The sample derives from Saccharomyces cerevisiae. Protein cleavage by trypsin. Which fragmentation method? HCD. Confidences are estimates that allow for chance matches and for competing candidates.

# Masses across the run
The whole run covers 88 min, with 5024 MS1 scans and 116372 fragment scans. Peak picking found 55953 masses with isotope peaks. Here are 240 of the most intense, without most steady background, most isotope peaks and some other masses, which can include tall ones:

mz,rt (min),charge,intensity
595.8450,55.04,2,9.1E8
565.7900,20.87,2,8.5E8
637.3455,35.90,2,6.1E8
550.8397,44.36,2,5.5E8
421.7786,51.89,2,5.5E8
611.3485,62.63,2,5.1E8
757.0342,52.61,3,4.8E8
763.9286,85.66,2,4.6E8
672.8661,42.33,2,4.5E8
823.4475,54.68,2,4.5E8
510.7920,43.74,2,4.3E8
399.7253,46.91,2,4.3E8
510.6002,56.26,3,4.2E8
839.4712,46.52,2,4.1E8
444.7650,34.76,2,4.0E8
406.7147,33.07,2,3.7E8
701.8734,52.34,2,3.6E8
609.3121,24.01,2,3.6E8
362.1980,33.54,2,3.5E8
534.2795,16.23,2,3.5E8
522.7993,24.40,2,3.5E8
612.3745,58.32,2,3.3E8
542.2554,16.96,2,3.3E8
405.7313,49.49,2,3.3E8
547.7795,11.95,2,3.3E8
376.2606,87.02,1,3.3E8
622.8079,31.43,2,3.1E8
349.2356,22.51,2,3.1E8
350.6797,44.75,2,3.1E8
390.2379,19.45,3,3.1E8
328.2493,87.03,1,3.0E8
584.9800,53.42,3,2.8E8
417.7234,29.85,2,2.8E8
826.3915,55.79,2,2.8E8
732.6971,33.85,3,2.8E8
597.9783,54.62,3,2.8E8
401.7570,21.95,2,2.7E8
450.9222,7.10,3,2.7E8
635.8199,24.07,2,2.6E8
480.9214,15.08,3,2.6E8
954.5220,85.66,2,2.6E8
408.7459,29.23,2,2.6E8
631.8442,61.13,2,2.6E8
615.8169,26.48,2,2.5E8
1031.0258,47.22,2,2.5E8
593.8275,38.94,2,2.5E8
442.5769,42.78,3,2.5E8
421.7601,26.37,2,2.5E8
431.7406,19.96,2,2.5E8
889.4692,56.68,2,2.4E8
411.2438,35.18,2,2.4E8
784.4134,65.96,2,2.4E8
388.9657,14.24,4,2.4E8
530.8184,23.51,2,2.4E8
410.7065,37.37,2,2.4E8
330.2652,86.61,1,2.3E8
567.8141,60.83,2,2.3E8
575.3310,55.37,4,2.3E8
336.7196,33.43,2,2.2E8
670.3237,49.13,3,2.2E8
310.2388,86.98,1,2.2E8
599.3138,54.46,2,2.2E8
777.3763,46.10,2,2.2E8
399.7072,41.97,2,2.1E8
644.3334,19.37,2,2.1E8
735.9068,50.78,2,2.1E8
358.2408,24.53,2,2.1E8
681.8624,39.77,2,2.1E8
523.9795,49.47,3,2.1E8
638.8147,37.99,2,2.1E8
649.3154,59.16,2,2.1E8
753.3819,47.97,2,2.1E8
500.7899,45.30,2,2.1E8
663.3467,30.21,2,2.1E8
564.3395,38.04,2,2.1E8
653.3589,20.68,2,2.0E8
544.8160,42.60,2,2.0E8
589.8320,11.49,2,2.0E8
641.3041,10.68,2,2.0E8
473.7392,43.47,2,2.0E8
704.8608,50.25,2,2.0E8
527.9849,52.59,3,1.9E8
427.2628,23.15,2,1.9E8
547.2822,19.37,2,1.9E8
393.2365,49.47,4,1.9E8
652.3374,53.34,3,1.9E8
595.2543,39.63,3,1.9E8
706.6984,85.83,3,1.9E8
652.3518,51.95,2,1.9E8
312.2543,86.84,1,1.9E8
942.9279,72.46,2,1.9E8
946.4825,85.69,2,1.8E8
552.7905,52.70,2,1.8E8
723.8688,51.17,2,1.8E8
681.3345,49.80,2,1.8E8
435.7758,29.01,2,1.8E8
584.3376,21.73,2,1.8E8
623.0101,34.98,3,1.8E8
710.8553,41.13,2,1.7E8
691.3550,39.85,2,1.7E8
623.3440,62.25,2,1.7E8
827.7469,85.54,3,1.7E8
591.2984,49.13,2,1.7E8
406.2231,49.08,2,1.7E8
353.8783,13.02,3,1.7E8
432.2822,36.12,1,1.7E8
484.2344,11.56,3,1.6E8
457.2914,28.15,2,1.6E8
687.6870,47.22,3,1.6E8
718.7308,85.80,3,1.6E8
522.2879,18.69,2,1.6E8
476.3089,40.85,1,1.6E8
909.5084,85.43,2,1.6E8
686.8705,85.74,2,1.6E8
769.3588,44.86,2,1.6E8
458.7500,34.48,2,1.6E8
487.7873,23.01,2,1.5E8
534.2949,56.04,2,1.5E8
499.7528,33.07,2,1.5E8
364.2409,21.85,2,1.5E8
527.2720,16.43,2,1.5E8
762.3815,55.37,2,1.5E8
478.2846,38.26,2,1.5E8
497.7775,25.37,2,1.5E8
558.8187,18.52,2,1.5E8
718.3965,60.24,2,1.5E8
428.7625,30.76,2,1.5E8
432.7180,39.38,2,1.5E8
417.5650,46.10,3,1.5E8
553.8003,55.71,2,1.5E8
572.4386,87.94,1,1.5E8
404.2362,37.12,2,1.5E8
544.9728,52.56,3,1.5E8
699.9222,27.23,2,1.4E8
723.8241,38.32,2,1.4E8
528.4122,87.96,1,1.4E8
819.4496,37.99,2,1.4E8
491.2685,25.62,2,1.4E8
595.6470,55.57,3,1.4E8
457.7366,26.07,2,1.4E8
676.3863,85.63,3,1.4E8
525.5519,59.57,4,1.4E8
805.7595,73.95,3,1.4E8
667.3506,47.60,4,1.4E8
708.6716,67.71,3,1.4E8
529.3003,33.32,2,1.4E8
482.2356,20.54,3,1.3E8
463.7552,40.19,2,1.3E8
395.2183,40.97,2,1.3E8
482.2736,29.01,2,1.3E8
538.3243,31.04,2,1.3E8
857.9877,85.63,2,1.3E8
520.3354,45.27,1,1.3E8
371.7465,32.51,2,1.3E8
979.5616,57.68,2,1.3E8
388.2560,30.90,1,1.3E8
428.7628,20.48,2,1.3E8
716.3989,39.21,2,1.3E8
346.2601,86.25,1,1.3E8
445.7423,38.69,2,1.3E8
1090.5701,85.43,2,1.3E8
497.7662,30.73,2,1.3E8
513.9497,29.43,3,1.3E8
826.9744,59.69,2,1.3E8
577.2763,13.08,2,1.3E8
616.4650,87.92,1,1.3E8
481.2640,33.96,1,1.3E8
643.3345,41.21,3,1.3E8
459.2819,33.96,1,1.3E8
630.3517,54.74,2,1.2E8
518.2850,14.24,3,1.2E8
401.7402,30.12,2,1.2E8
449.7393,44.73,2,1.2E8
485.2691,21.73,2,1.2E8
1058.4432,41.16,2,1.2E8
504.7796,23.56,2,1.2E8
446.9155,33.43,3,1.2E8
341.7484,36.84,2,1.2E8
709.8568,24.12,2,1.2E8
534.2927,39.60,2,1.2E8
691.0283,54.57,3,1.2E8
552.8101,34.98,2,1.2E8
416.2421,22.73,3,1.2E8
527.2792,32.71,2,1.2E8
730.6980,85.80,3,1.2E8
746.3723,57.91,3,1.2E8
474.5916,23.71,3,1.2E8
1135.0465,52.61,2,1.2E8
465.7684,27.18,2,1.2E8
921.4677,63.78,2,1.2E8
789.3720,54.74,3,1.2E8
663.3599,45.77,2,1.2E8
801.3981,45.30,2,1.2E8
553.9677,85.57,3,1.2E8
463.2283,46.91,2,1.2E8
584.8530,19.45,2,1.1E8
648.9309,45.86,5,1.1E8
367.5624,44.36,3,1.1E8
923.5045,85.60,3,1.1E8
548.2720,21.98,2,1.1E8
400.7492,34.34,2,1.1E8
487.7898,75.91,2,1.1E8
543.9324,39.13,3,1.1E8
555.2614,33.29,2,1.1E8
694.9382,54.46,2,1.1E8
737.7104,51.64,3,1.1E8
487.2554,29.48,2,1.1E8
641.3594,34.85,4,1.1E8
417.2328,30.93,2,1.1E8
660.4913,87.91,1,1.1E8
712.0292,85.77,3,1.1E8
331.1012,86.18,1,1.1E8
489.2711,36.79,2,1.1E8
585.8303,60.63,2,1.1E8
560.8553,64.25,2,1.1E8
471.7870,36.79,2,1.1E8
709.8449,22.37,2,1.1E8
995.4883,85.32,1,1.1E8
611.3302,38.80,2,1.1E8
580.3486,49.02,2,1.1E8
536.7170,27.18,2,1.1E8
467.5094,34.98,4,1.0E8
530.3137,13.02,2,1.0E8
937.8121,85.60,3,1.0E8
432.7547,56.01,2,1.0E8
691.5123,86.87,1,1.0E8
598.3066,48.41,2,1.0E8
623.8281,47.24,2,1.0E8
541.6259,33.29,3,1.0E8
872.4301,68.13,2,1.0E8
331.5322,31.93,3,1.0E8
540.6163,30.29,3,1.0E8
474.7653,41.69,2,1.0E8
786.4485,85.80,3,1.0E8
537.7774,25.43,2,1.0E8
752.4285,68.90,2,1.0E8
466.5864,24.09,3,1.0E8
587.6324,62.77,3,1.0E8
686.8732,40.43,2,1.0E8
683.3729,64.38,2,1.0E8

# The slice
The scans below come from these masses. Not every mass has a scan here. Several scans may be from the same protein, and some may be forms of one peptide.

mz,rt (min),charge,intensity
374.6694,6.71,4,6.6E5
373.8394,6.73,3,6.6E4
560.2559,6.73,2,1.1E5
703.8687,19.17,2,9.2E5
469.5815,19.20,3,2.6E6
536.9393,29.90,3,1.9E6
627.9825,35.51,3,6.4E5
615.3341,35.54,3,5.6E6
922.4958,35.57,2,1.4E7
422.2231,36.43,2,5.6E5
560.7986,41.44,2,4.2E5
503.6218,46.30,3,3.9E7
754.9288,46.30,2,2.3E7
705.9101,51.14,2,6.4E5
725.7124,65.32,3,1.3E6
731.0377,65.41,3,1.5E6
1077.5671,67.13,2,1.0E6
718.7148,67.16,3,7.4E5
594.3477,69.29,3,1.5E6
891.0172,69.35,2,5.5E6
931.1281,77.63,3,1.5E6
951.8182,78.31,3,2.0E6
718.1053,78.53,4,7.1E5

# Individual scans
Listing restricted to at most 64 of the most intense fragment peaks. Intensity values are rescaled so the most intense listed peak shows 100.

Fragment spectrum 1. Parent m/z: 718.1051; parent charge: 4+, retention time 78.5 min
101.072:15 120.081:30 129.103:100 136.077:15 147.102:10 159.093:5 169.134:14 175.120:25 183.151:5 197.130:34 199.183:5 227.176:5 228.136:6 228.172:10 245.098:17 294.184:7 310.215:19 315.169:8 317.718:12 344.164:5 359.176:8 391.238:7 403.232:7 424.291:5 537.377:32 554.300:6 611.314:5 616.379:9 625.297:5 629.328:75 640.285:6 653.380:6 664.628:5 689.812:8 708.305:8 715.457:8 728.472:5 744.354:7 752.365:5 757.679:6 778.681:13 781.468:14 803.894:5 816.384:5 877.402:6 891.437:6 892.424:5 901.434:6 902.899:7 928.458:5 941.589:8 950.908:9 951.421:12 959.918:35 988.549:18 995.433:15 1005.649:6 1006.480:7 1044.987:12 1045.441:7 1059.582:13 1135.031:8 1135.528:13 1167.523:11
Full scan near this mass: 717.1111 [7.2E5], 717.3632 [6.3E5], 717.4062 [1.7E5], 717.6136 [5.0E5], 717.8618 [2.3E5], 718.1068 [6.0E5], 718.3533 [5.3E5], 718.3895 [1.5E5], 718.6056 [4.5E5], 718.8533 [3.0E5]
Labelled peaks:
120.08 → F immonium
175.12 → y1
228.14 → VAG internal
228.17 → b2
310.22 → PVL internal
315.17 → y5++
317.72 → b6++
344.16 → PM[+15.9949]V internal
391.24 → b7++
403.23 → y3
424.29 → b4
537.38 → b5
554.30 → PVLPM[+15.9949] internal
611.31 → y5-H2O
629.33 → y5
744.35 → y6
781.47 → b7
891.44 → y7
902.90 → y15++
950.91 → y17-H2O++
959.92 → y17++
995.43 → y18++
Best match: KVPVLPM[+15.9949]VAGGSGLDEFINFDPEVER plus a potassium ion in place of a proton (+37.956 Da), site not determined
Match probability: 90%
From: Acetolactate synthase catalytic subunit, mitochondrial (ILV2, P07342)

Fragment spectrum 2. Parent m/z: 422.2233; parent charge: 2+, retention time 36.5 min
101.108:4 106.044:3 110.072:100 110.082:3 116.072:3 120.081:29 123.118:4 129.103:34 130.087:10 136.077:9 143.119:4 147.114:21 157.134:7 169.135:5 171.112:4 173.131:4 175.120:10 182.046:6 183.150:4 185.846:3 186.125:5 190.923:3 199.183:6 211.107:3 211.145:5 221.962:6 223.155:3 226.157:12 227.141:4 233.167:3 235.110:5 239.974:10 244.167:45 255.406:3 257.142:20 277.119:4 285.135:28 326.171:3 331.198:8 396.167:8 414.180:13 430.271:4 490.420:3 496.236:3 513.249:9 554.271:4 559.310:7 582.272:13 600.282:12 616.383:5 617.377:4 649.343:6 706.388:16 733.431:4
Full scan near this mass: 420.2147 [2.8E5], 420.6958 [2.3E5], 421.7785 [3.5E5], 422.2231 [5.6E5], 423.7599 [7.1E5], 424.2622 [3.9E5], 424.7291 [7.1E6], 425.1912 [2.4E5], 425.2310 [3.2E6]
Labelled peaks:
101.11 → K immonium
110.07 → H immonium
120.08 → F immonium
129.10 → y1-H2O
130.09 → y1-NH3
147.11 → y1
226.16 → y2-H2O
227.14 → y2-NH3
244.17 → y2
257.14 → a2
277.12 → FE internal
285.14 → b2
331.20 → y3
396.17 → b3-H2O
414.18 → b3
430.27 → y4
513.25 → b4
559.31 → y5
582.27 → b5-H2O
600.28 → b5
706.39 → y6
Best match: HFEVSPK
Match probability: 99%
From: Acetolactate synthase catalytic subunit, mitochondrial (ILV2, P07342)

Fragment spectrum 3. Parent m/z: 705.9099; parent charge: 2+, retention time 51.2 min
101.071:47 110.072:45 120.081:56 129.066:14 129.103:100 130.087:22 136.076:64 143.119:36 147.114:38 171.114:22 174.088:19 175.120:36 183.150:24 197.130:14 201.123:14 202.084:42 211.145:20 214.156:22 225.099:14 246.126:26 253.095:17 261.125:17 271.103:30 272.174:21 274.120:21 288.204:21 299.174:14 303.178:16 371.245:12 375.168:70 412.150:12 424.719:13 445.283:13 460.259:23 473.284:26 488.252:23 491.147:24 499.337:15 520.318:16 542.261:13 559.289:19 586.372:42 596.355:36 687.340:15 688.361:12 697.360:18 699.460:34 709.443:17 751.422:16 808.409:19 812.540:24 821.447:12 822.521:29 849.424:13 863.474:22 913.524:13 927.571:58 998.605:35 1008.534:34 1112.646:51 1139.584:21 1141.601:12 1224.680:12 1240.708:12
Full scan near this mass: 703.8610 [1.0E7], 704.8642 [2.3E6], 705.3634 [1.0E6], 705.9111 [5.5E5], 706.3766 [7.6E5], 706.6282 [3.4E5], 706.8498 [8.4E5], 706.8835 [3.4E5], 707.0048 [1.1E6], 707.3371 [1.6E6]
Labelled peaks:
101.07 → Q immonium
143.12 → a2
171.11 → b2
175.12 → y1
299.17 → b3
303.18 → y3
473.28 → y5
586.37 → y6
699.46 → y7
808.41 → b8-NH3
812.54 → y8
927.57 → y9
998.61 → y10
1112.65 → y11
1240.71 → y12
Best match: AVQNADLIIAVGAR
Match probability: 99%
From: Acetolactate synthase catalytic subunit, mitochondrial (ILV2, P07342)

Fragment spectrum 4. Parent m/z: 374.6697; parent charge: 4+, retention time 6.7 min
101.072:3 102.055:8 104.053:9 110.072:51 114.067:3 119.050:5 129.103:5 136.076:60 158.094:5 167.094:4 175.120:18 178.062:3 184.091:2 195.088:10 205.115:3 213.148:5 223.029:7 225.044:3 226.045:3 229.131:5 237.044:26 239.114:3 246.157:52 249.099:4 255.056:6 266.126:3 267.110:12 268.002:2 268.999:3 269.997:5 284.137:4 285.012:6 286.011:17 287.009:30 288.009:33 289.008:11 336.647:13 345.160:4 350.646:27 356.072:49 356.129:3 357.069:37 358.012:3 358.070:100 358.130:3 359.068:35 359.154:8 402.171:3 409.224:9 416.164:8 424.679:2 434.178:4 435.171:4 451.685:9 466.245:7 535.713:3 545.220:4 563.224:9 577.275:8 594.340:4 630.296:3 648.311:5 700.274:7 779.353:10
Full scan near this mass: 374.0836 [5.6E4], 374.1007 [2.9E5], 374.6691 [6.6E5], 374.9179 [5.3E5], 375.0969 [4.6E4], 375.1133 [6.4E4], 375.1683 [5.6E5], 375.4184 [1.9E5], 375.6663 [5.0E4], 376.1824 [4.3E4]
Labelled peaks:
101.07 → Q immonium
102.06 → E immonium
104.05 → M immonium
110.07 → H immonium
136.08 → Y immonium
158.09 → y1-NH3
167.09 → GH-CO internal
175.12 → y1
195.09 → GH internal
205.12 → y3++
229.13 → y2-NH3
239.11 → a2
246.16 → y2
249.10 → b2-H2O
266.13 → AGH internal
267.11 → b2
350.65 → b7-NH3++
359.15 → b7++
409.22 → y3
416.16 → b8-NH3++
424.68 → b8++
434.18 → b4-H2O
435.17 → b4-NH3
451.69 → b9-NH3++
466.25 → y4
535.71 → b11-NH3++
563.22 → b6-NH3
577.28 → y5
630.30 → y6-H2O
648.31 → y6
700.27 → b7-NH3
779.35 → y7
Best match: HEQGAGHMAE[-18.0106]GYAR
Match probability: 90%
From: Acetolactate synthase catalytic subunit, mitochondrial (ILV2, P07342)

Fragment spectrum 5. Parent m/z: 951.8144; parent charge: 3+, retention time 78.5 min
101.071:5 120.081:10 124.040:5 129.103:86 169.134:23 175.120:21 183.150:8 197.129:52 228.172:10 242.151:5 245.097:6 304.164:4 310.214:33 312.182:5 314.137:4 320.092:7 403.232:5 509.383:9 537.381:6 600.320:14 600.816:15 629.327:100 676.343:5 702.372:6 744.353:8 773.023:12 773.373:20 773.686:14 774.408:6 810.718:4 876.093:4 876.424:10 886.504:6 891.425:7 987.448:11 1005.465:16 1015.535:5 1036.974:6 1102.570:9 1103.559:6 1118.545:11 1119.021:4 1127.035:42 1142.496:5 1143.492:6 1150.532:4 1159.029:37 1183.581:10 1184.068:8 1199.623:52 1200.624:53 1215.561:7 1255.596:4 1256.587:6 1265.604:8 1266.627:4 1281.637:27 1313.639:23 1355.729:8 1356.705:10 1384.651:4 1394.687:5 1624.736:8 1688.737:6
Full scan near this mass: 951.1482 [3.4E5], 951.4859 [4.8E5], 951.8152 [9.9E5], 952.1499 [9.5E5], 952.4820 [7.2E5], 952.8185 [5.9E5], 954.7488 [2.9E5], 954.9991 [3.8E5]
Relative to scan 1, the neutral mass is about 15.97 Da lighter. Shared peaks include that scan's b2, b5, y1, y3, y5, y6 and y7. Shifted by that mass, divided by the ion's charge: that scan's y18++ to 987.45.
Labelled peaks:
120.08 → F immonium
175.12 → y1
228.17 → b2
304.16 → y2
310.21 → PVL internal
403.23 → y3
509.38 → a5
537.38 → b5
629.33 → y5
744.35 → y6
876.09 → y24+++
876.42 → y24+++ M+1
891.43 → y7
987.45 → y18++
1005.47 → y8
1036.97 → y19++
1118.55 → y9
1127.04 → y21-CH4SO++
1150.53 → y21-NH3++
1159.03 → y21++
1215.56 → y22++
1256.59 → y23-NH3++
1265.60 → y10
1266.63 → b24-H2O++
1281.64 → y24-CH4SO++
1313.64 → y24++
Best match: KVPVLPM[+15.9949]VAGGSGLDEFINFDPEVER + a sodium ion in place of a proton (+21.982 Da) (site open)
Match probability: 90%
From: Acetolactate synthase catalytic subunit, mitochondrial (ILV2, P07342)

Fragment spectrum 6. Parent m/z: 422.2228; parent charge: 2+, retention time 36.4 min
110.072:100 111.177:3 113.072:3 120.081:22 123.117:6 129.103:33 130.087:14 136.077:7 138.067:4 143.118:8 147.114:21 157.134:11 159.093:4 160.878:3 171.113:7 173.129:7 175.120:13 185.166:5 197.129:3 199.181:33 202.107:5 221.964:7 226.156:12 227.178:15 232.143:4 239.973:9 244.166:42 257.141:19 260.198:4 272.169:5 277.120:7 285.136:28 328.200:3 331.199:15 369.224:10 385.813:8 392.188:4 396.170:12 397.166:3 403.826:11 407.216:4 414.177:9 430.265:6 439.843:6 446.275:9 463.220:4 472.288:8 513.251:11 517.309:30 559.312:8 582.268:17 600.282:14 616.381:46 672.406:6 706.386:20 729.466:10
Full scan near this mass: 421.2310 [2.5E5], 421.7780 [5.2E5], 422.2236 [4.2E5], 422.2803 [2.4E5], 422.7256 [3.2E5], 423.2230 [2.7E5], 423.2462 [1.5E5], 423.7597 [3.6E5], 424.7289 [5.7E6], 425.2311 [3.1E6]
Same precursor as scan 2 and at about the same time. The peaks in common include that scan's b4, b5, y1, y2, y3, y4, y5 and y6.
Labelled peaks:
110.07 → H immonium
120.08 → F immonium
129.10 → y1-H2O
130.09 → y1-NH3
147.11 → y1
226.16 → y2-H2O
244.17 → y2
257.14 → a2
277.12 → FE internal
285.14 → b2
331.20 → y3
396.17 → b3-H2O
414.18 → b3
430.27 → y4
463.22 → FEVS internal
513.25 → b4
559.31 → y5
582.27 → b5-H2O
600.28 → b5
706.39 → y6
Best match: HFEVSPK
Match probability: 99%
From: Acetolactate synthase catalytic subunit, mitochondrial (ILV2, P07342)

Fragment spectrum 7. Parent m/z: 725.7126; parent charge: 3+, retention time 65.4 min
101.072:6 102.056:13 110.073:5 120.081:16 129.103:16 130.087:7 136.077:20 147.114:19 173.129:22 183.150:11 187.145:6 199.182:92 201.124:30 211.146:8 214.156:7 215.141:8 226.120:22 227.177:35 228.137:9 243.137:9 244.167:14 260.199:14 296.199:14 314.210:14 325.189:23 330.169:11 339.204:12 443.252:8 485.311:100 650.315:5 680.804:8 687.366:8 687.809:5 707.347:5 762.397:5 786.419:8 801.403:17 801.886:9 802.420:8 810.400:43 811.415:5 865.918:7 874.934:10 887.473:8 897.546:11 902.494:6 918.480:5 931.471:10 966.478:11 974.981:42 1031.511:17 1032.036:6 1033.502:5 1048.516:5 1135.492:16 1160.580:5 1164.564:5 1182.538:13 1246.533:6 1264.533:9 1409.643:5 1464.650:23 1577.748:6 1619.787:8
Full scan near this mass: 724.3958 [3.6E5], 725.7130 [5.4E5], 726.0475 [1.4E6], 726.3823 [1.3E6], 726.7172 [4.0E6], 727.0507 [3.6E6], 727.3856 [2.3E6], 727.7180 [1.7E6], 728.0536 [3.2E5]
Labelled peaks:
101.07 → Q immonium
102.06 → E immonium
129.10 → y1-H2O
130.09 → y1-NH3
147.11 → y1
173.13 → LS-CO internal
183.15 → PL-CO internal
199.18 → a2
201.12 → LS internal
211.15 → PL internal
215.14 → LE-CO internal
226.12 → PQ internal
227.18 → b2
228.14 → LN internal
243.14 → LE internal
260.20 → y2
296.20 → b3-H2O
314.21 → b3
325.19 → PLN internal
330.17 → SLE internal
339.20 → PQL internal
443.25 → LSLE internal
485.31 → y4
687.37 → y6
801.40 → y7
801.89 → y14-NH3++
810.40 → y14++
865.92 → y15-H2O++
874.93 → y15++
931.47 → y16++
966.48 → y17-NH3++
974.98 → y17++
1031.51 → y9
1182.54 → y10
1409.64 → y12
1619.79 → y14
Best match: ILSLEPLNIETENSDPQLK and a sodium ion in place of a proton (+21.982 Da), position not fixed by the fragments
Match probability: 90%
From: MICOS complex subunit MIC60 (MIC60, P36112)

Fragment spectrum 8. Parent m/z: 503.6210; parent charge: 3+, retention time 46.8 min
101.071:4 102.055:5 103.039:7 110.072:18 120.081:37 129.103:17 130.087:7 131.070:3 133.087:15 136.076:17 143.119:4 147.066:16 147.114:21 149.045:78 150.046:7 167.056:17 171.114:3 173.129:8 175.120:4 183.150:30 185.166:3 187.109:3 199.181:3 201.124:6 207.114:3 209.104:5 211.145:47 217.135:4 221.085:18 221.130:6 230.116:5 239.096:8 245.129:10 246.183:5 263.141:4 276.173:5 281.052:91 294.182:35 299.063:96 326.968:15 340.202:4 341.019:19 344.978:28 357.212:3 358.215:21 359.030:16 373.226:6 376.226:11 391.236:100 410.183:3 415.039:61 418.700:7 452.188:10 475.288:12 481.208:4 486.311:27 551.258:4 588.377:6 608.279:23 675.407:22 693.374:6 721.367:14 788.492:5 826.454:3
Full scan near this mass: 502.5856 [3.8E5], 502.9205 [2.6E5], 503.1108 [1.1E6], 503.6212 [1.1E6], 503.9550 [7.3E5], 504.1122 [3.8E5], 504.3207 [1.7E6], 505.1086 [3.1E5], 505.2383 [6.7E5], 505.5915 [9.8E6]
Labelled peaks:
101.07 → Q immonium
102.06 → E immonium
110.07 → H immonium
129.10 → y1-H2O
130.09 → y1-NH3
147.11 → y1
209.10 → b2
246.18 → y2
357.21 → y3-NH3
452.19 → b4
475.29 → y4
551.26 → b5
588.38 → y5
608.28 → b6
675.41 → y6
693.37 → a7
721.37 → b7
788.49 → y7
Best match: HANEVGLLSITQVK
Match probability: 90%
From: MICOS complex subunit MIC60 (MIC60, P36112)

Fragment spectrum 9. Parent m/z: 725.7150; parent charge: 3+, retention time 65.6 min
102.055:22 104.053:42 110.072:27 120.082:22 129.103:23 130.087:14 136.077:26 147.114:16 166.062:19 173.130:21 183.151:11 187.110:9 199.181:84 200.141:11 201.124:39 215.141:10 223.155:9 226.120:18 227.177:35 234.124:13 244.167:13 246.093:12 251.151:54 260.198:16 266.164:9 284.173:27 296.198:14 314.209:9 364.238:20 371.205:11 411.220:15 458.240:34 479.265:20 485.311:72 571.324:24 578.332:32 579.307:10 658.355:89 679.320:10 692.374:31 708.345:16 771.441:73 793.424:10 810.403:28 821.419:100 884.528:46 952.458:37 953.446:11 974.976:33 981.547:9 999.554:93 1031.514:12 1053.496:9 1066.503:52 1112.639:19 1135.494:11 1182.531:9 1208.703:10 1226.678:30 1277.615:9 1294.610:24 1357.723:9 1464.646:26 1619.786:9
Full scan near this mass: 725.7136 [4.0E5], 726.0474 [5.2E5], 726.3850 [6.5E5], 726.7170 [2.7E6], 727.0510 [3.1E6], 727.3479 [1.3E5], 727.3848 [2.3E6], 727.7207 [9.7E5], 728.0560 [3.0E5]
Labelled peaks:
102.06 → E immonium
129.10 → y1-H2O
130.09 → y1-NH3
147.11 → y1
199.18 → a2
227.18 → b2
260.20 → y2
296.20 → b3-H2O
314.21 → b3
485.31 → y4
810.40 → y14++
974.98 → y17++
1031.51 → y9
1182.53 → y10
1277.62 → y11-H2O
1619.79 → y14
Best match: ILSLEPLNIETENSDPQLK with a sodium ion in place of a proton (+21.982 Da) (unlocalised)
Match probability: 40%
Alternative assignments: none of these (confidence 60%)
From: MICOS complex subunit MIC60 (MIC60, P36112), if the peptide is right

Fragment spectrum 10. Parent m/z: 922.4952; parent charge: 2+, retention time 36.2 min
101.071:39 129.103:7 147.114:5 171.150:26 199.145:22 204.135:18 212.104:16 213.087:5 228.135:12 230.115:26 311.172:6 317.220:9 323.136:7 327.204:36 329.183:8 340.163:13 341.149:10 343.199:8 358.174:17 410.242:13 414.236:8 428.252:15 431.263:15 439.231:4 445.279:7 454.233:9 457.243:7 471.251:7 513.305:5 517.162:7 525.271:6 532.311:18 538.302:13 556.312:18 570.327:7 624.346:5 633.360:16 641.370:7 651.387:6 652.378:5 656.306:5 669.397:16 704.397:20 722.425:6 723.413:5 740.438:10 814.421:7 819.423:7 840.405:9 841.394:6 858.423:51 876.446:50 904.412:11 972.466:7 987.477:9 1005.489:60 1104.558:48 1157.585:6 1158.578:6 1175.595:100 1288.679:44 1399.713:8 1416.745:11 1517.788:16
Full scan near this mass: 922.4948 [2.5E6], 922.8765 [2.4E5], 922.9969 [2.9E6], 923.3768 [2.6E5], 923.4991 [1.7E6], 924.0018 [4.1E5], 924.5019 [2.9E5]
Labelled peaks:
101.07 → Q immonium
129.10 → y1-H2O
147.11 → y1
171.15 → a2
199.15 → b2
204.14 → y2
212.10 → QT-H2O internal
228.14 → VQ internal
230.12 → QT internal
311.17 → VQT-H2O internal
317.22 → y3
327.20 → b3
329.18 → VQT internal
340.16 → QTQ-H2O internal
343.20 → TQI internal
358.17 → QTQ internal
410.24 → b4-H2O
414.24 → y4-NH3
428.25 → b4
431.26 → y4
457.24 → VQTQ internal
532.31 → y5
538.30 → b5-H2O
556.31 → b5
633.36 → y6
651.39 → b6-H2O
669.40 → b6
704.40 → y7
722.43 → b7-H2O
723.41 → b7-NH3
740.44 → b7
814.42 → y16-H2O++
819.42 → y8
876.45 → y9
987.48 → y10-H2O
1005.49 → y10
1104.56 → y11
1157.59 → y12-H2O
1158.58 → y12-NH3
1175.60 → y12
1288.68 → y13
1399.71 → y14-NH3
1416.75 → y14
1517.79 → y15
Best match: VVQTQIAVEGDATTNLGK
Match probability: 99%
From: Acetolactate synthase catalytic subunit, mitochondrial (ILV2, P07342)

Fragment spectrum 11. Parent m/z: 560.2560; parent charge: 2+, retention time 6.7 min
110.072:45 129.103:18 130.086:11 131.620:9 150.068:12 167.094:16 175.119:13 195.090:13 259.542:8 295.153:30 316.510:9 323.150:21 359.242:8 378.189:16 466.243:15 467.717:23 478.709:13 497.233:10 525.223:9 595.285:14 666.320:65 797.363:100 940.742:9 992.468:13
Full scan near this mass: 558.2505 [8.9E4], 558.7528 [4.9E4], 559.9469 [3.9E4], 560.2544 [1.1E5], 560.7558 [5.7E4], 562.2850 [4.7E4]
Labelled peaks:
110.07 → H immonium
167.09 → GH-CO internal
175.12 → y1
195.09 → GH internal
295.15 → a4
323.15 → b4
466.24 → y4
467.72 → y8++
497.23 → a6
525.22 → b6
595.29 → y5
666.32 → y6
797.36 → y7
Best match: GAGHMAEGYAR
Match probability: 99%
From: Acetolactate synthase catalytic subunit, mitochondrial (ILV2, P07342)

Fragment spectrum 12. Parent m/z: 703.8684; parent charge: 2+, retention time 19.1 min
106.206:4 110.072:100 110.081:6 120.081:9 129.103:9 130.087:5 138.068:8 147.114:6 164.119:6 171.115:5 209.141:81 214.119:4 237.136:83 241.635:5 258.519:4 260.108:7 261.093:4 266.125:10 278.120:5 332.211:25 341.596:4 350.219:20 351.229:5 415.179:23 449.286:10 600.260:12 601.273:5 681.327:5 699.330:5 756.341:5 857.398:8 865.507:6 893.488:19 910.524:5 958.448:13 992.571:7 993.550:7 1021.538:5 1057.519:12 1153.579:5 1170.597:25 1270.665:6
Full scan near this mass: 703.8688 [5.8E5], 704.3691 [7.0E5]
Labelled peaks:
110.07 → H immonium
209.14 → a2
214.12 → GVG internal
237.14 → b2
260.11 → y2-H2O
261.09 → y2-NH3
266.13 → QH internal
278.12 → y2
332.21 → b3-H2O
350.22 → b3
415.18 → y3
449.29 → b4
600.26 → y5
699.33 → y6
756.34 → y7
857.40 → y8
958.45 → y9
992.57 → b10
1057.52 → y10
1153.58 → y11-NH3
1170.60 → y11
Best match: HVIVTTGVGQHQM
Match probability: 99%
From: Acetolactate synthase catalytic subunit, mitochondrial (ILV2, P07342)

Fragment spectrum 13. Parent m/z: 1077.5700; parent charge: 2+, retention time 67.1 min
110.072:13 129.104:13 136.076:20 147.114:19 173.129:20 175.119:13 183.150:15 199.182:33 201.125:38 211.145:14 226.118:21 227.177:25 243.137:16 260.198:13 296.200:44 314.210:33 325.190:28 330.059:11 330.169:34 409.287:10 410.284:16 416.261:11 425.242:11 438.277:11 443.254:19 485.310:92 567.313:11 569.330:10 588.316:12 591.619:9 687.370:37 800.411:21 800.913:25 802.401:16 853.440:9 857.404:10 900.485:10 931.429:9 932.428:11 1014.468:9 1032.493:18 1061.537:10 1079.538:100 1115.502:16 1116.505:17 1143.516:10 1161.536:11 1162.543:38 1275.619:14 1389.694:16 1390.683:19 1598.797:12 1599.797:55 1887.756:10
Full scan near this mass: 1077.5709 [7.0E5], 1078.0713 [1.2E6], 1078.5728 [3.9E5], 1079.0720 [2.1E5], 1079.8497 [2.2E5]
Against scan 7, the neutral mass is about 20.99 Da lighter. Recurring here: scan 7's b2, b3, y1, y2, y4 and y6. Moved by the same mass: scan 7's y10 to 1161.54, y14 to 1598.80.
Labelled peaks:
129.10 → y1-H2O
147.11 → y1
199.18 → a2
227.18 → b2
260.20 → y2
296.20 → b3-H2O
314.21 → b3
325.19 → PLN internal
330.17 → SLE internal
409.29 → b4-H2O
438.28 → PLNI internal
443.25 → LSLE internal
485.31 → y4
567.31 → PLNIE internal
687.37 → y6
802.40 → y7
1014.47 → y9-H2O
1032.49 → y9
1143.52 → y10-H2O
1161.54 → y10
1598.80 → y14
Best match: ILSLEPLNIETEN[+0.9840]SDPQLK
Match probability: 98%
From: MICOS complex subunit MIC60 (MIC60, P36112)

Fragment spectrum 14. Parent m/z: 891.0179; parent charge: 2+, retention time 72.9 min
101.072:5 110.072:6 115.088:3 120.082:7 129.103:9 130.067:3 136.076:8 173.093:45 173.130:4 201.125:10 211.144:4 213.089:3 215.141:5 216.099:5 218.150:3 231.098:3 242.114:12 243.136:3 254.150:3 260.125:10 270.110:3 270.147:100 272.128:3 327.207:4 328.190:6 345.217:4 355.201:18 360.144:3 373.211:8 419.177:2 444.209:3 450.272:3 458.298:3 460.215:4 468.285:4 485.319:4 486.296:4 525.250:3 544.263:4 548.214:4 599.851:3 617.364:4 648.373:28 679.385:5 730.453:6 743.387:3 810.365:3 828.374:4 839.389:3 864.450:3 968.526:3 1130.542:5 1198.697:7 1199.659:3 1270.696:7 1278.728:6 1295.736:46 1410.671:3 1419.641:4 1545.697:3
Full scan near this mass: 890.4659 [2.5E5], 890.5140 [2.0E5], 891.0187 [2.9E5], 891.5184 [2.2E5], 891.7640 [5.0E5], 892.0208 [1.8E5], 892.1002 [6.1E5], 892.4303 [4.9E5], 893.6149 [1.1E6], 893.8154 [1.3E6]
Labelled peaks:
101.07 → Q immonium
129.10 → y1-H2O
173.09 → b2
201.13 → y2-NH3
211.14 → LP internal
215.14 → LT internal
218.15 → y2
242.11 → b3-H2O
260.13 → b3
345.22 → a4
355.20 → b4-H2O
373.21 → b4
458.30 → a5
468.29 → b5-H2O
486.30 → b5
599.85 → y12++
617.36 → y6
648.37 → y13++
730.45 → y7
864.45 → b9-NH3
1198.70 → y12
1278.73 → y13-NH3
1295.74 → y13
Best match: TASLLPPNSGILGQLTAK
Match probability: 90%
From: MICOS complex subunit MIC60 (MIC60, P36112)

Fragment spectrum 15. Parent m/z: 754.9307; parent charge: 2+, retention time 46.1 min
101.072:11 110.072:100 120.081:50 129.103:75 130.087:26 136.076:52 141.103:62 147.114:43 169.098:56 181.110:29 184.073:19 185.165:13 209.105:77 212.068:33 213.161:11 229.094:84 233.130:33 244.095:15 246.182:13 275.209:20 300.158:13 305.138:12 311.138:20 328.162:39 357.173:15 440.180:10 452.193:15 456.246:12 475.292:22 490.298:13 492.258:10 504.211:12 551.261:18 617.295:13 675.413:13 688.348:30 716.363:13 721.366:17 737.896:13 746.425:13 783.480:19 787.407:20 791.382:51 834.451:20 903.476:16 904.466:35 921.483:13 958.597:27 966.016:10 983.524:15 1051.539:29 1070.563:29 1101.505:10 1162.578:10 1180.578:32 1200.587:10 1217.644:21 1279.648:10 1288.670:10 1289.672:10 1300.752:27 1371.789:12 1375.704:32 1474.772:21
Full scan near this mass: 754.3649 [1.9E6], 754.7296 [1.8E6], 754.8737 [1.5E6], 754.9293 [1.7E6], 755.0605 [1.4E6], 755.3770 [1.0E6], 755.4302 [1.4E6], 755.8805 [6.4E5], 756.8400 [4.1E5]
Same neutral mass as scan 8, at another charge. Shared peaks include that scan's b2, b4, b5, b7, y1, y2, y4 and y6.
Labelled peaks:
101.07 → Q immonium
110.07 → H immonium
129.10 → y1-H2O
130.09 → y1-NH3
147.11 → y1
181.11 → a2
209.11 → b2
246.18 → y2
305.14 → b3-H2O
452.19 → b4
475.29 → y4
551.26 → b5
675.41 → y6
721.37 → b7
834.45 → b8
903.48 → b9-H2O
921.48 → b9
958.60 → y9
1300.75 → y12
1371.79 → y13
Best match: HANEVGLLSITQVK
Match probability: 99%
From: MICOS complex subunit MIC60 (MIC60, P36112)
Another precursor seems to contribute: NNVEFLGEDTIEK/2 at m/z 754.37, with b2 229.09, b3 328.16, y7 791.38, y8 904.47, y9 1051.54, y10 1180.58, y11 1279.65

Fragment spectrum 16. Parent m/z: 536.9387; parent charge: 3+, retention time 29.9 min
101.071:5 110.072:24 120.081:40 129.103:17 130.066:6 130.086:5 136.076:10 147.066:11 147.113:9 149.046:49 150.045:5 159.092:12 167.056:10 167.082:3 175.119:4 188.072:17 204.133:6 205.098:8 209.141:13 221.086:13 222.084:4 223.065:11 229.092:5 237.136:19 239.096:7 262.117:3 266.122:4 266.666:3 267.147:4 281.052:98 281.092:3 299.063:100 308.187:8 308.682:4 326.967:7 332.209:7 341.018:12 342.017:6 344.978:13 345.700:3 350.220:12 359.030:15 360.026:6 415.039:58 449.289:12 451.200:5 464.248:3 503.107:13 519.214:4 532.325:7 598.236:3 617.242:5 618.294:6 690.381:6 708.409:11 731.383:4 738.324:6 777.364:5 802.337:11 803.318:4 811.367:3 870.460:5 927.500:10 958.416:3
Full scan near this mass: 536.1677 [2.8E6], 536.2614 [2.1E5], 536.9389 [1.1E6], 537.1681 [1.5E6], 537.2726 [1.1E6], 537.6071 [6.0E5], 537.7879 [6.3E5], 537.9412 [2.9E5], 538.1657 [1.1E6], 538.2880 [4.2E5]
Relative to scan 12, the neutral mass is about 202.07 Da heavier. Recurring here: that scan's b2, b3 and b4. Moved by the same mass: scan 12's y3 to 617.24 (y4 here), y5 to 802.34 (y6 here), y7 to 958.42 (y8 here).
Labelled peaks:
101.07 → Q immonium
110.07 → H immonium
159.09 → W immonium
205.10 → y1
209.14 → a2
237.14 → b2
266.67 → b5-H2O++
332.21 → b3-H2O
345.70 → b7-H2O++
350.22 → b3
449.29 → b4
451.20 → y7++
532.33 → b5-H2O
617.24 → y4
690.38 → b7-H2O
708.41 → b7
802.34 → y6
958.42 → y8
Best match: HVIVTTGVGQHQM[+15.9949]W
Match probability: 99%
From: Acetolactate synthase catalytic subunit, mitochondrial (ILV2, P07342)

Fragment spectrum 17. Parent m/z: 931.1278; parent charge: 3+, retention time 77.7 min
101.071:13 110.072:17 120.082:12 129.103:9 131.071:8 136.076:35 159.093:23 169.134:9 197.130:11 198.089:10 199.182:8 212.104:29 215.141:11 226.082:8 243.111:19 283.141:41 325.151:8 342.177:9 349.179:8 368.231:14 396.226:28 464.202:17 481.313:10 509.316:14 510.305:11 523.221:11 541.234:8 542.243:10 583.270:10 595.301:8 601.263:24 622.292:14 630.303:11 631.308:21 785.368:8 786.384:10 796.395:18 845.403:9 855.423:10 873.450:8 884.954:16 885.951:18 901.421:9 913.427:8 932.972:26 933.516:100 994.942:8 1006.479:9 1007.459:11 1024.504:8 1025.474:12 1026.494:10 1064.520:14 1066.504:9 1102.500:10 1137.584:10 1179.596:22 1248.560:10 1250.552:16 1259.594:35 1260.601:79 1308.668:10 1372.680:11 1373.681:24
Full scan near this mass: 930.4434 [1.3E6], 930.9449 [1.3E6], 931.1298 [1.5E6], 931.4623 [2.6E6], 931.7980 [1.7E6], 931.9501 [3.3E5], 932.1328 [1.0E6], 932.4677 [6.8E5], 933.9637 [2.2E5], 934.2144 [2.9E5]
Labelled peaks:
101.07 → a1
110.07 → H immonium
120.08 → F immonium
129.10 → y1-H2O
136.08 → Y immonium
212.10 → PGG internal
226.08 → b2-NH3
243.11 → b2
283.14 → PGGA internal
325.15 → b3-NH3
342.18 → b3
349.18 → y3
396.23 → PGGAI internal
464.20 → y4
541.23 → b5-NH3
601.26 → y5
630.30 → y11++
786.38 → b7-H2O
1006.48 → b9-H2O
1007.46 → b9-NH3
1259.59 → y11
1372.68 → y12
Best match: QNVDTVFGYPGGAILPVYDAIHN[+0.9840]SDK
Match probability: 90%
From: Acetolactate synthase catalytic subunit, mitochondrial (ILV2, P07342)

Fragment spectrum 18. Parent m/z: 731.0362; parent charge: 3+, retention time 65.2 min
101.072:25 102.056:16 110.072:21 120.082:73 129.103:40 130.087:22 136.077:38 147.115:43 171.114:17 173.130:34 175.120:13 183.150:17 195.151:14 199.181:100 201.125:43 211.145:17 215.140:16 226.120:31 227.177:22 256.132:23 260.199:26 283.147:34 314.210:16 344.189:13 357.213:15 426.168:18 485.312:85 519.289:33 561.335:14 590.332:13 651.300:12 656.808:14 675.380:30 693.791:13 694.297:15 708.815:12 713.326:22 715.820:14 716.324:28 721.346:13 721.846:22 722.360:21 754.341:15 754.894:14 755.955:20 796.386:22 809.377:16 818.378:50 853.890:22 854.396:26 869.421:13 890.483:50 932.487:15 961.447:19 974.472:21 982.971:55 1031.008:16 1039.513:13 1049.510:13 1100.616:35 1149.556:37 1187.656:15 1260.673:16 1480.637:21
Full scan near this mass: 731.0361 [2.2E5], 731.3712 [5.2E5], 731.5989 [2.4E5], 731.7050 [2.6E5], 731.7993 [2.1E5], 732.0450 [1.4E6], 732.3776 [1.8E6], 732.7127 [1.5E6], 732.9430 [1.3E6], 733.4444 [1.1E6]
Relative to scan 7, this peptide measures about 15.97 Da heavier. The peaks in common include that scan's b2, b3, y1, y2 and y4. Moved by the same mass, divided by the ion's charge: scan 7's y14++ to 818.38, y17++ to 982.97.
Labelled peaks:
101.07 → Q immonium
102.06 → E immonium
129.10 → y1-H2O
130.09 → y1-NH3
147.12 → y1
199.18 → a2
227.18 → b2
260.20 → y2
314.21 → b3
344.19 → y6++
485.31 → y4
713.33 → y12++
809.38 → y14-H2O++
818.38 → y14++
982.97 → y17++
1031.01 → y18-NH3++
1039.51 → y18++
Best match: ILSLEPLNIETENSDPQLK plus a calcium ion in place of two protons (+37.947 Da), site not determined
Match probability: 90%
From: MICOS complex subunit MIC60 (MIC60, P36112)

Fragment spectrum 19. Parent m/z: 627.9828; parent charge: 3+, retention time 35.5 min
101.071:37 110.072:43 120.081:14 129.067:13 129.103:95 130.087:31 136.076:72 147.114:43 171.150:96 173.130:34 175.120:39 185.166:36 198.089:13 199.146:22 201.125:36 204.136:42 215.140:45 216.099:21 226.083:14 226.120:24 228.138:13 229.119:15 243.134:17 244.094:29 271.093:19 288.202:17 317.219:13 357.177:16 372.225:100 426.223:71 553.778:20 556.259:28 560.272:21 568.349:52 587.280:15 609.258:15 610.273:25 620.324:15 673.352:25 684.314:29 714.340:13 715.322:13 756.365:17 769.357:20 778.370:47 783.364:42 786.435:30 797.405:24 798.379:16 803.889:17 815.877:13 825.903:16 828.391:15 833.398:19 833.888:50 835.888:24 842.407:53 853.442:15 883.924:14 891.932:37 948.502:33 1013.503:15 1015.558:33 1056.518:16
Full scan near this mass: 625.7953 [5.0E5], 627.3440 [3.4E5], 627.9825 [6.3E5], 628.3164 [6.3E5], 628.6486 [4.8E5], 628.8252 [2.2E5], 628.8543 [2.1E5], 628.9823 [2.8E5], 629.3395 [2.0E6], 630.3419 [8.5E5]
Labelled peaks:
101.07 → Q immonium
129.10 → y1-H2O
130.09 → y1-NH3
147.11 → y1
171.15 → a2
199.15 → b2
204.14 → y2
244.09 → GDA internal
317.22 → y3
769.36 → y15-H2O++
778.37 → y15++
833.40 → y16-H2O++
833.89 → y16-NH3++
842.41 → y16++
891.93 → y17++
Best match: VVQTQIAVEGDATTNLGK with a calcium ion in place of two protons (+37.947 Da); the site is not settled
Match probability: 40%
Alternative assignments: none of these (confidence 60%)
From: Acetolactate synthase catalytic subunit, mitochondrial (ILV2, P07342), if the peptide is right

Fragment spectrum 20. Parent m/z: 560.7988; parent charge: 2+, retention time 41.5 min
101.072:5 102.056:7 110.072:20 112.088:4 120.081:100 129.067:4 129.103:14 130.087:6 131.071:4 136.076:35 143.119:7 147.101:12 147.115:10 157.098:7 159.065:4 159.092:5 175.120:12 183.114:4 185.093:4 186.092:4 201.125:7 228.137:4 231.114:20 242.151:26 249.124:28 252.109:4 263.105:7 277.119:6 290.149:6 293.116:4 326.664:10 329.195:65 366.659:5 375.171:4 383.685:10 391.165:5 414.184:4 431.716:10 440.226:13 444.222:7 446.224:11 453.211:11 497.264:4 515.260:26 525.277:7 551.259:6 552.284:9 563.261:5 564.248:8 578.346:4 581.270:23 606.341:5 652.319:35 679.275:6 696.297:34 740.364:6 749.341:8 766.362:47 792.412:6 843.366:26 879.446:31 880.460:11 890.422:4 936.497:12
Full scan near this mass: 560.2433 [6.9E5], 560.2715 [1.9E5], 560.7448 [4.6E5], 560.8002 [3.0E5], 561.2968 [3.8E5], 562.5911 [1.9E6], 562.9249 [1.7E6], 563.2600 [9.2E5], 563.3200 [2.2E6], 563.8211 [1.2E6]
Labelled peaks:
101.07 → a2
110.07 → H immonium
112.09 → R-NH3 immonium
129.07 → b2
175.12 → y1
228.14 → LN internal
242.15 → b3
249.12 → y5-H2O++
252.11 → NH internal
326.66 → y6++
329.20 → y3
375.17 → y7-NH3++
383.69 → y7++
431.72 → y8-NH3++
440.23 → y8++
444.22 → y4
515.26 → y5
525.28 → y10++
552.28 → precursor-NH3++
578.35 → a6
606.34 → b6
652.32 → y6
749.34 → y7-NH3
766.36 → y7
792.41 → b8
879.45 → y8
Best match: AGILNHADGPR
Match probability: 99%
From: Acetolactate synthase catalytic subunit, mitochondrial (ILV2, P07342)

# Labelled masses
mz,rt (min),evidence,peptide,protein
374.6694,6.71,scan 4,HEQGAGHMAE[-18.0106]GYAR,ILV2
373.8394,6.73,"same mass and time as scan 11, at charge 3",GAGHMAEGYAR,ILV2
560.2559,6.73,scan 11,GAGHMAEGYAR,ILV2
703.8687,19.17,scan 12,HVIVTTGVGQHQM,ILV2
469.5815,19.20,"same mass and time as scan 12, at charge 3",HVIVTTGVGQHQM,ILV2
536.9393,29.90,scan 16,HVIVTTGVGQHQM[+15.9949]W,ILV2
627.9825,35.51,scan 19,VVQTQIAVEGDATTNLGK with a calcium ion in place of two protons (+37.947 Da) (unlocalised) (only a guess),"ILV2, if the peptide is right"
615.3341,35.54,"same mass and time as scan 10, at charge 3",VVQTQIAVEGDATTNLGK,ILV2
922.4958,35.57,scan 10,VVQTQIAVEGDATTNLGK,ILV2
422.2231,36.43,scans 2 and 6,HFEVSPK,ILV2
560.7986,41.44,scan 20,AGILNHADGPR,ILV2
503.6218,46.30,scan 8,HANEVGLLSITQVK,MIC60
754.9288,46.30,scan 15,HANEVGLLSITQVK,MIC60
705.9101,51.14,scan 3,AVQNADLIIAVGAR,ILV2
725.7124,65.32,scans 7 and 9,ILSLEPLNIETENSDPQLK with a sodium ion in place of a proton (+21.982 Da) (unlocalised),MIC60
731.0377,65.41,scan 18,"ILSLEPLNIETENSDPQLK plus a calcium ion in place of two protons (+37.947 Da), site not determined",MIC60
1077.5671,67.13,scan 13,ILSLEPLNIETEN[+0.9840]SDPQLK,MIC60
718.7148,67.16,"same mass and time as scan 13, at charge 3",ILSLEPLNIETEN[+0.9840]SDPQLK,MIC60
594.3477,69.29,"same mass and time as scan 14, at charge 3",TASLLPPNSGILGQLTAK,MIC60
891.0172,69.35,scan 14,TASLLPPNSGILGQLTAK,MIC60
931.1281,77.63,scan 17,QNVDTVFGYPGGAILPVYDAIHN[+0.9840]SDK,ILV2
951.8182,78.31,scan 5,"KVPVLPM[+15.9949]VAGGSGLDEFINFDPEVER and a sodium ion in place of a proton (+21.982 Da), position not fixed by the fragments",ILV2
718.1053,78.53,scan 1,KVPVLPM[+15.9949]VAGGSGLDEFINFDPEVER + a potassium ion in place of a proton (+37.956 Da) (site open),ILV2

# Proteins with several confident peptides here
- Scans 1, 2, 3, 4, 5, 6, 10, 11, 12, 16, 17 and 20: 10 peptides of Acetolactate synthase catalytic subunit, mitochondrial (ILV2, P07342). These scans cover residues 105-130, 138-151, 308-318, 363-376, 405-411, 416-433, 490-503 and 648-673 of its 687 residues. Scan 19 may belong here too.
- Scans 7, 8, 13, 14, 15 and 18: 3 peptides of MICOS complex subunit MIC60 (MIC60, P36112). These scans cover residues 129-147, 265-278 and 443-460 of its 540 residues. Scan 9 may belong here too.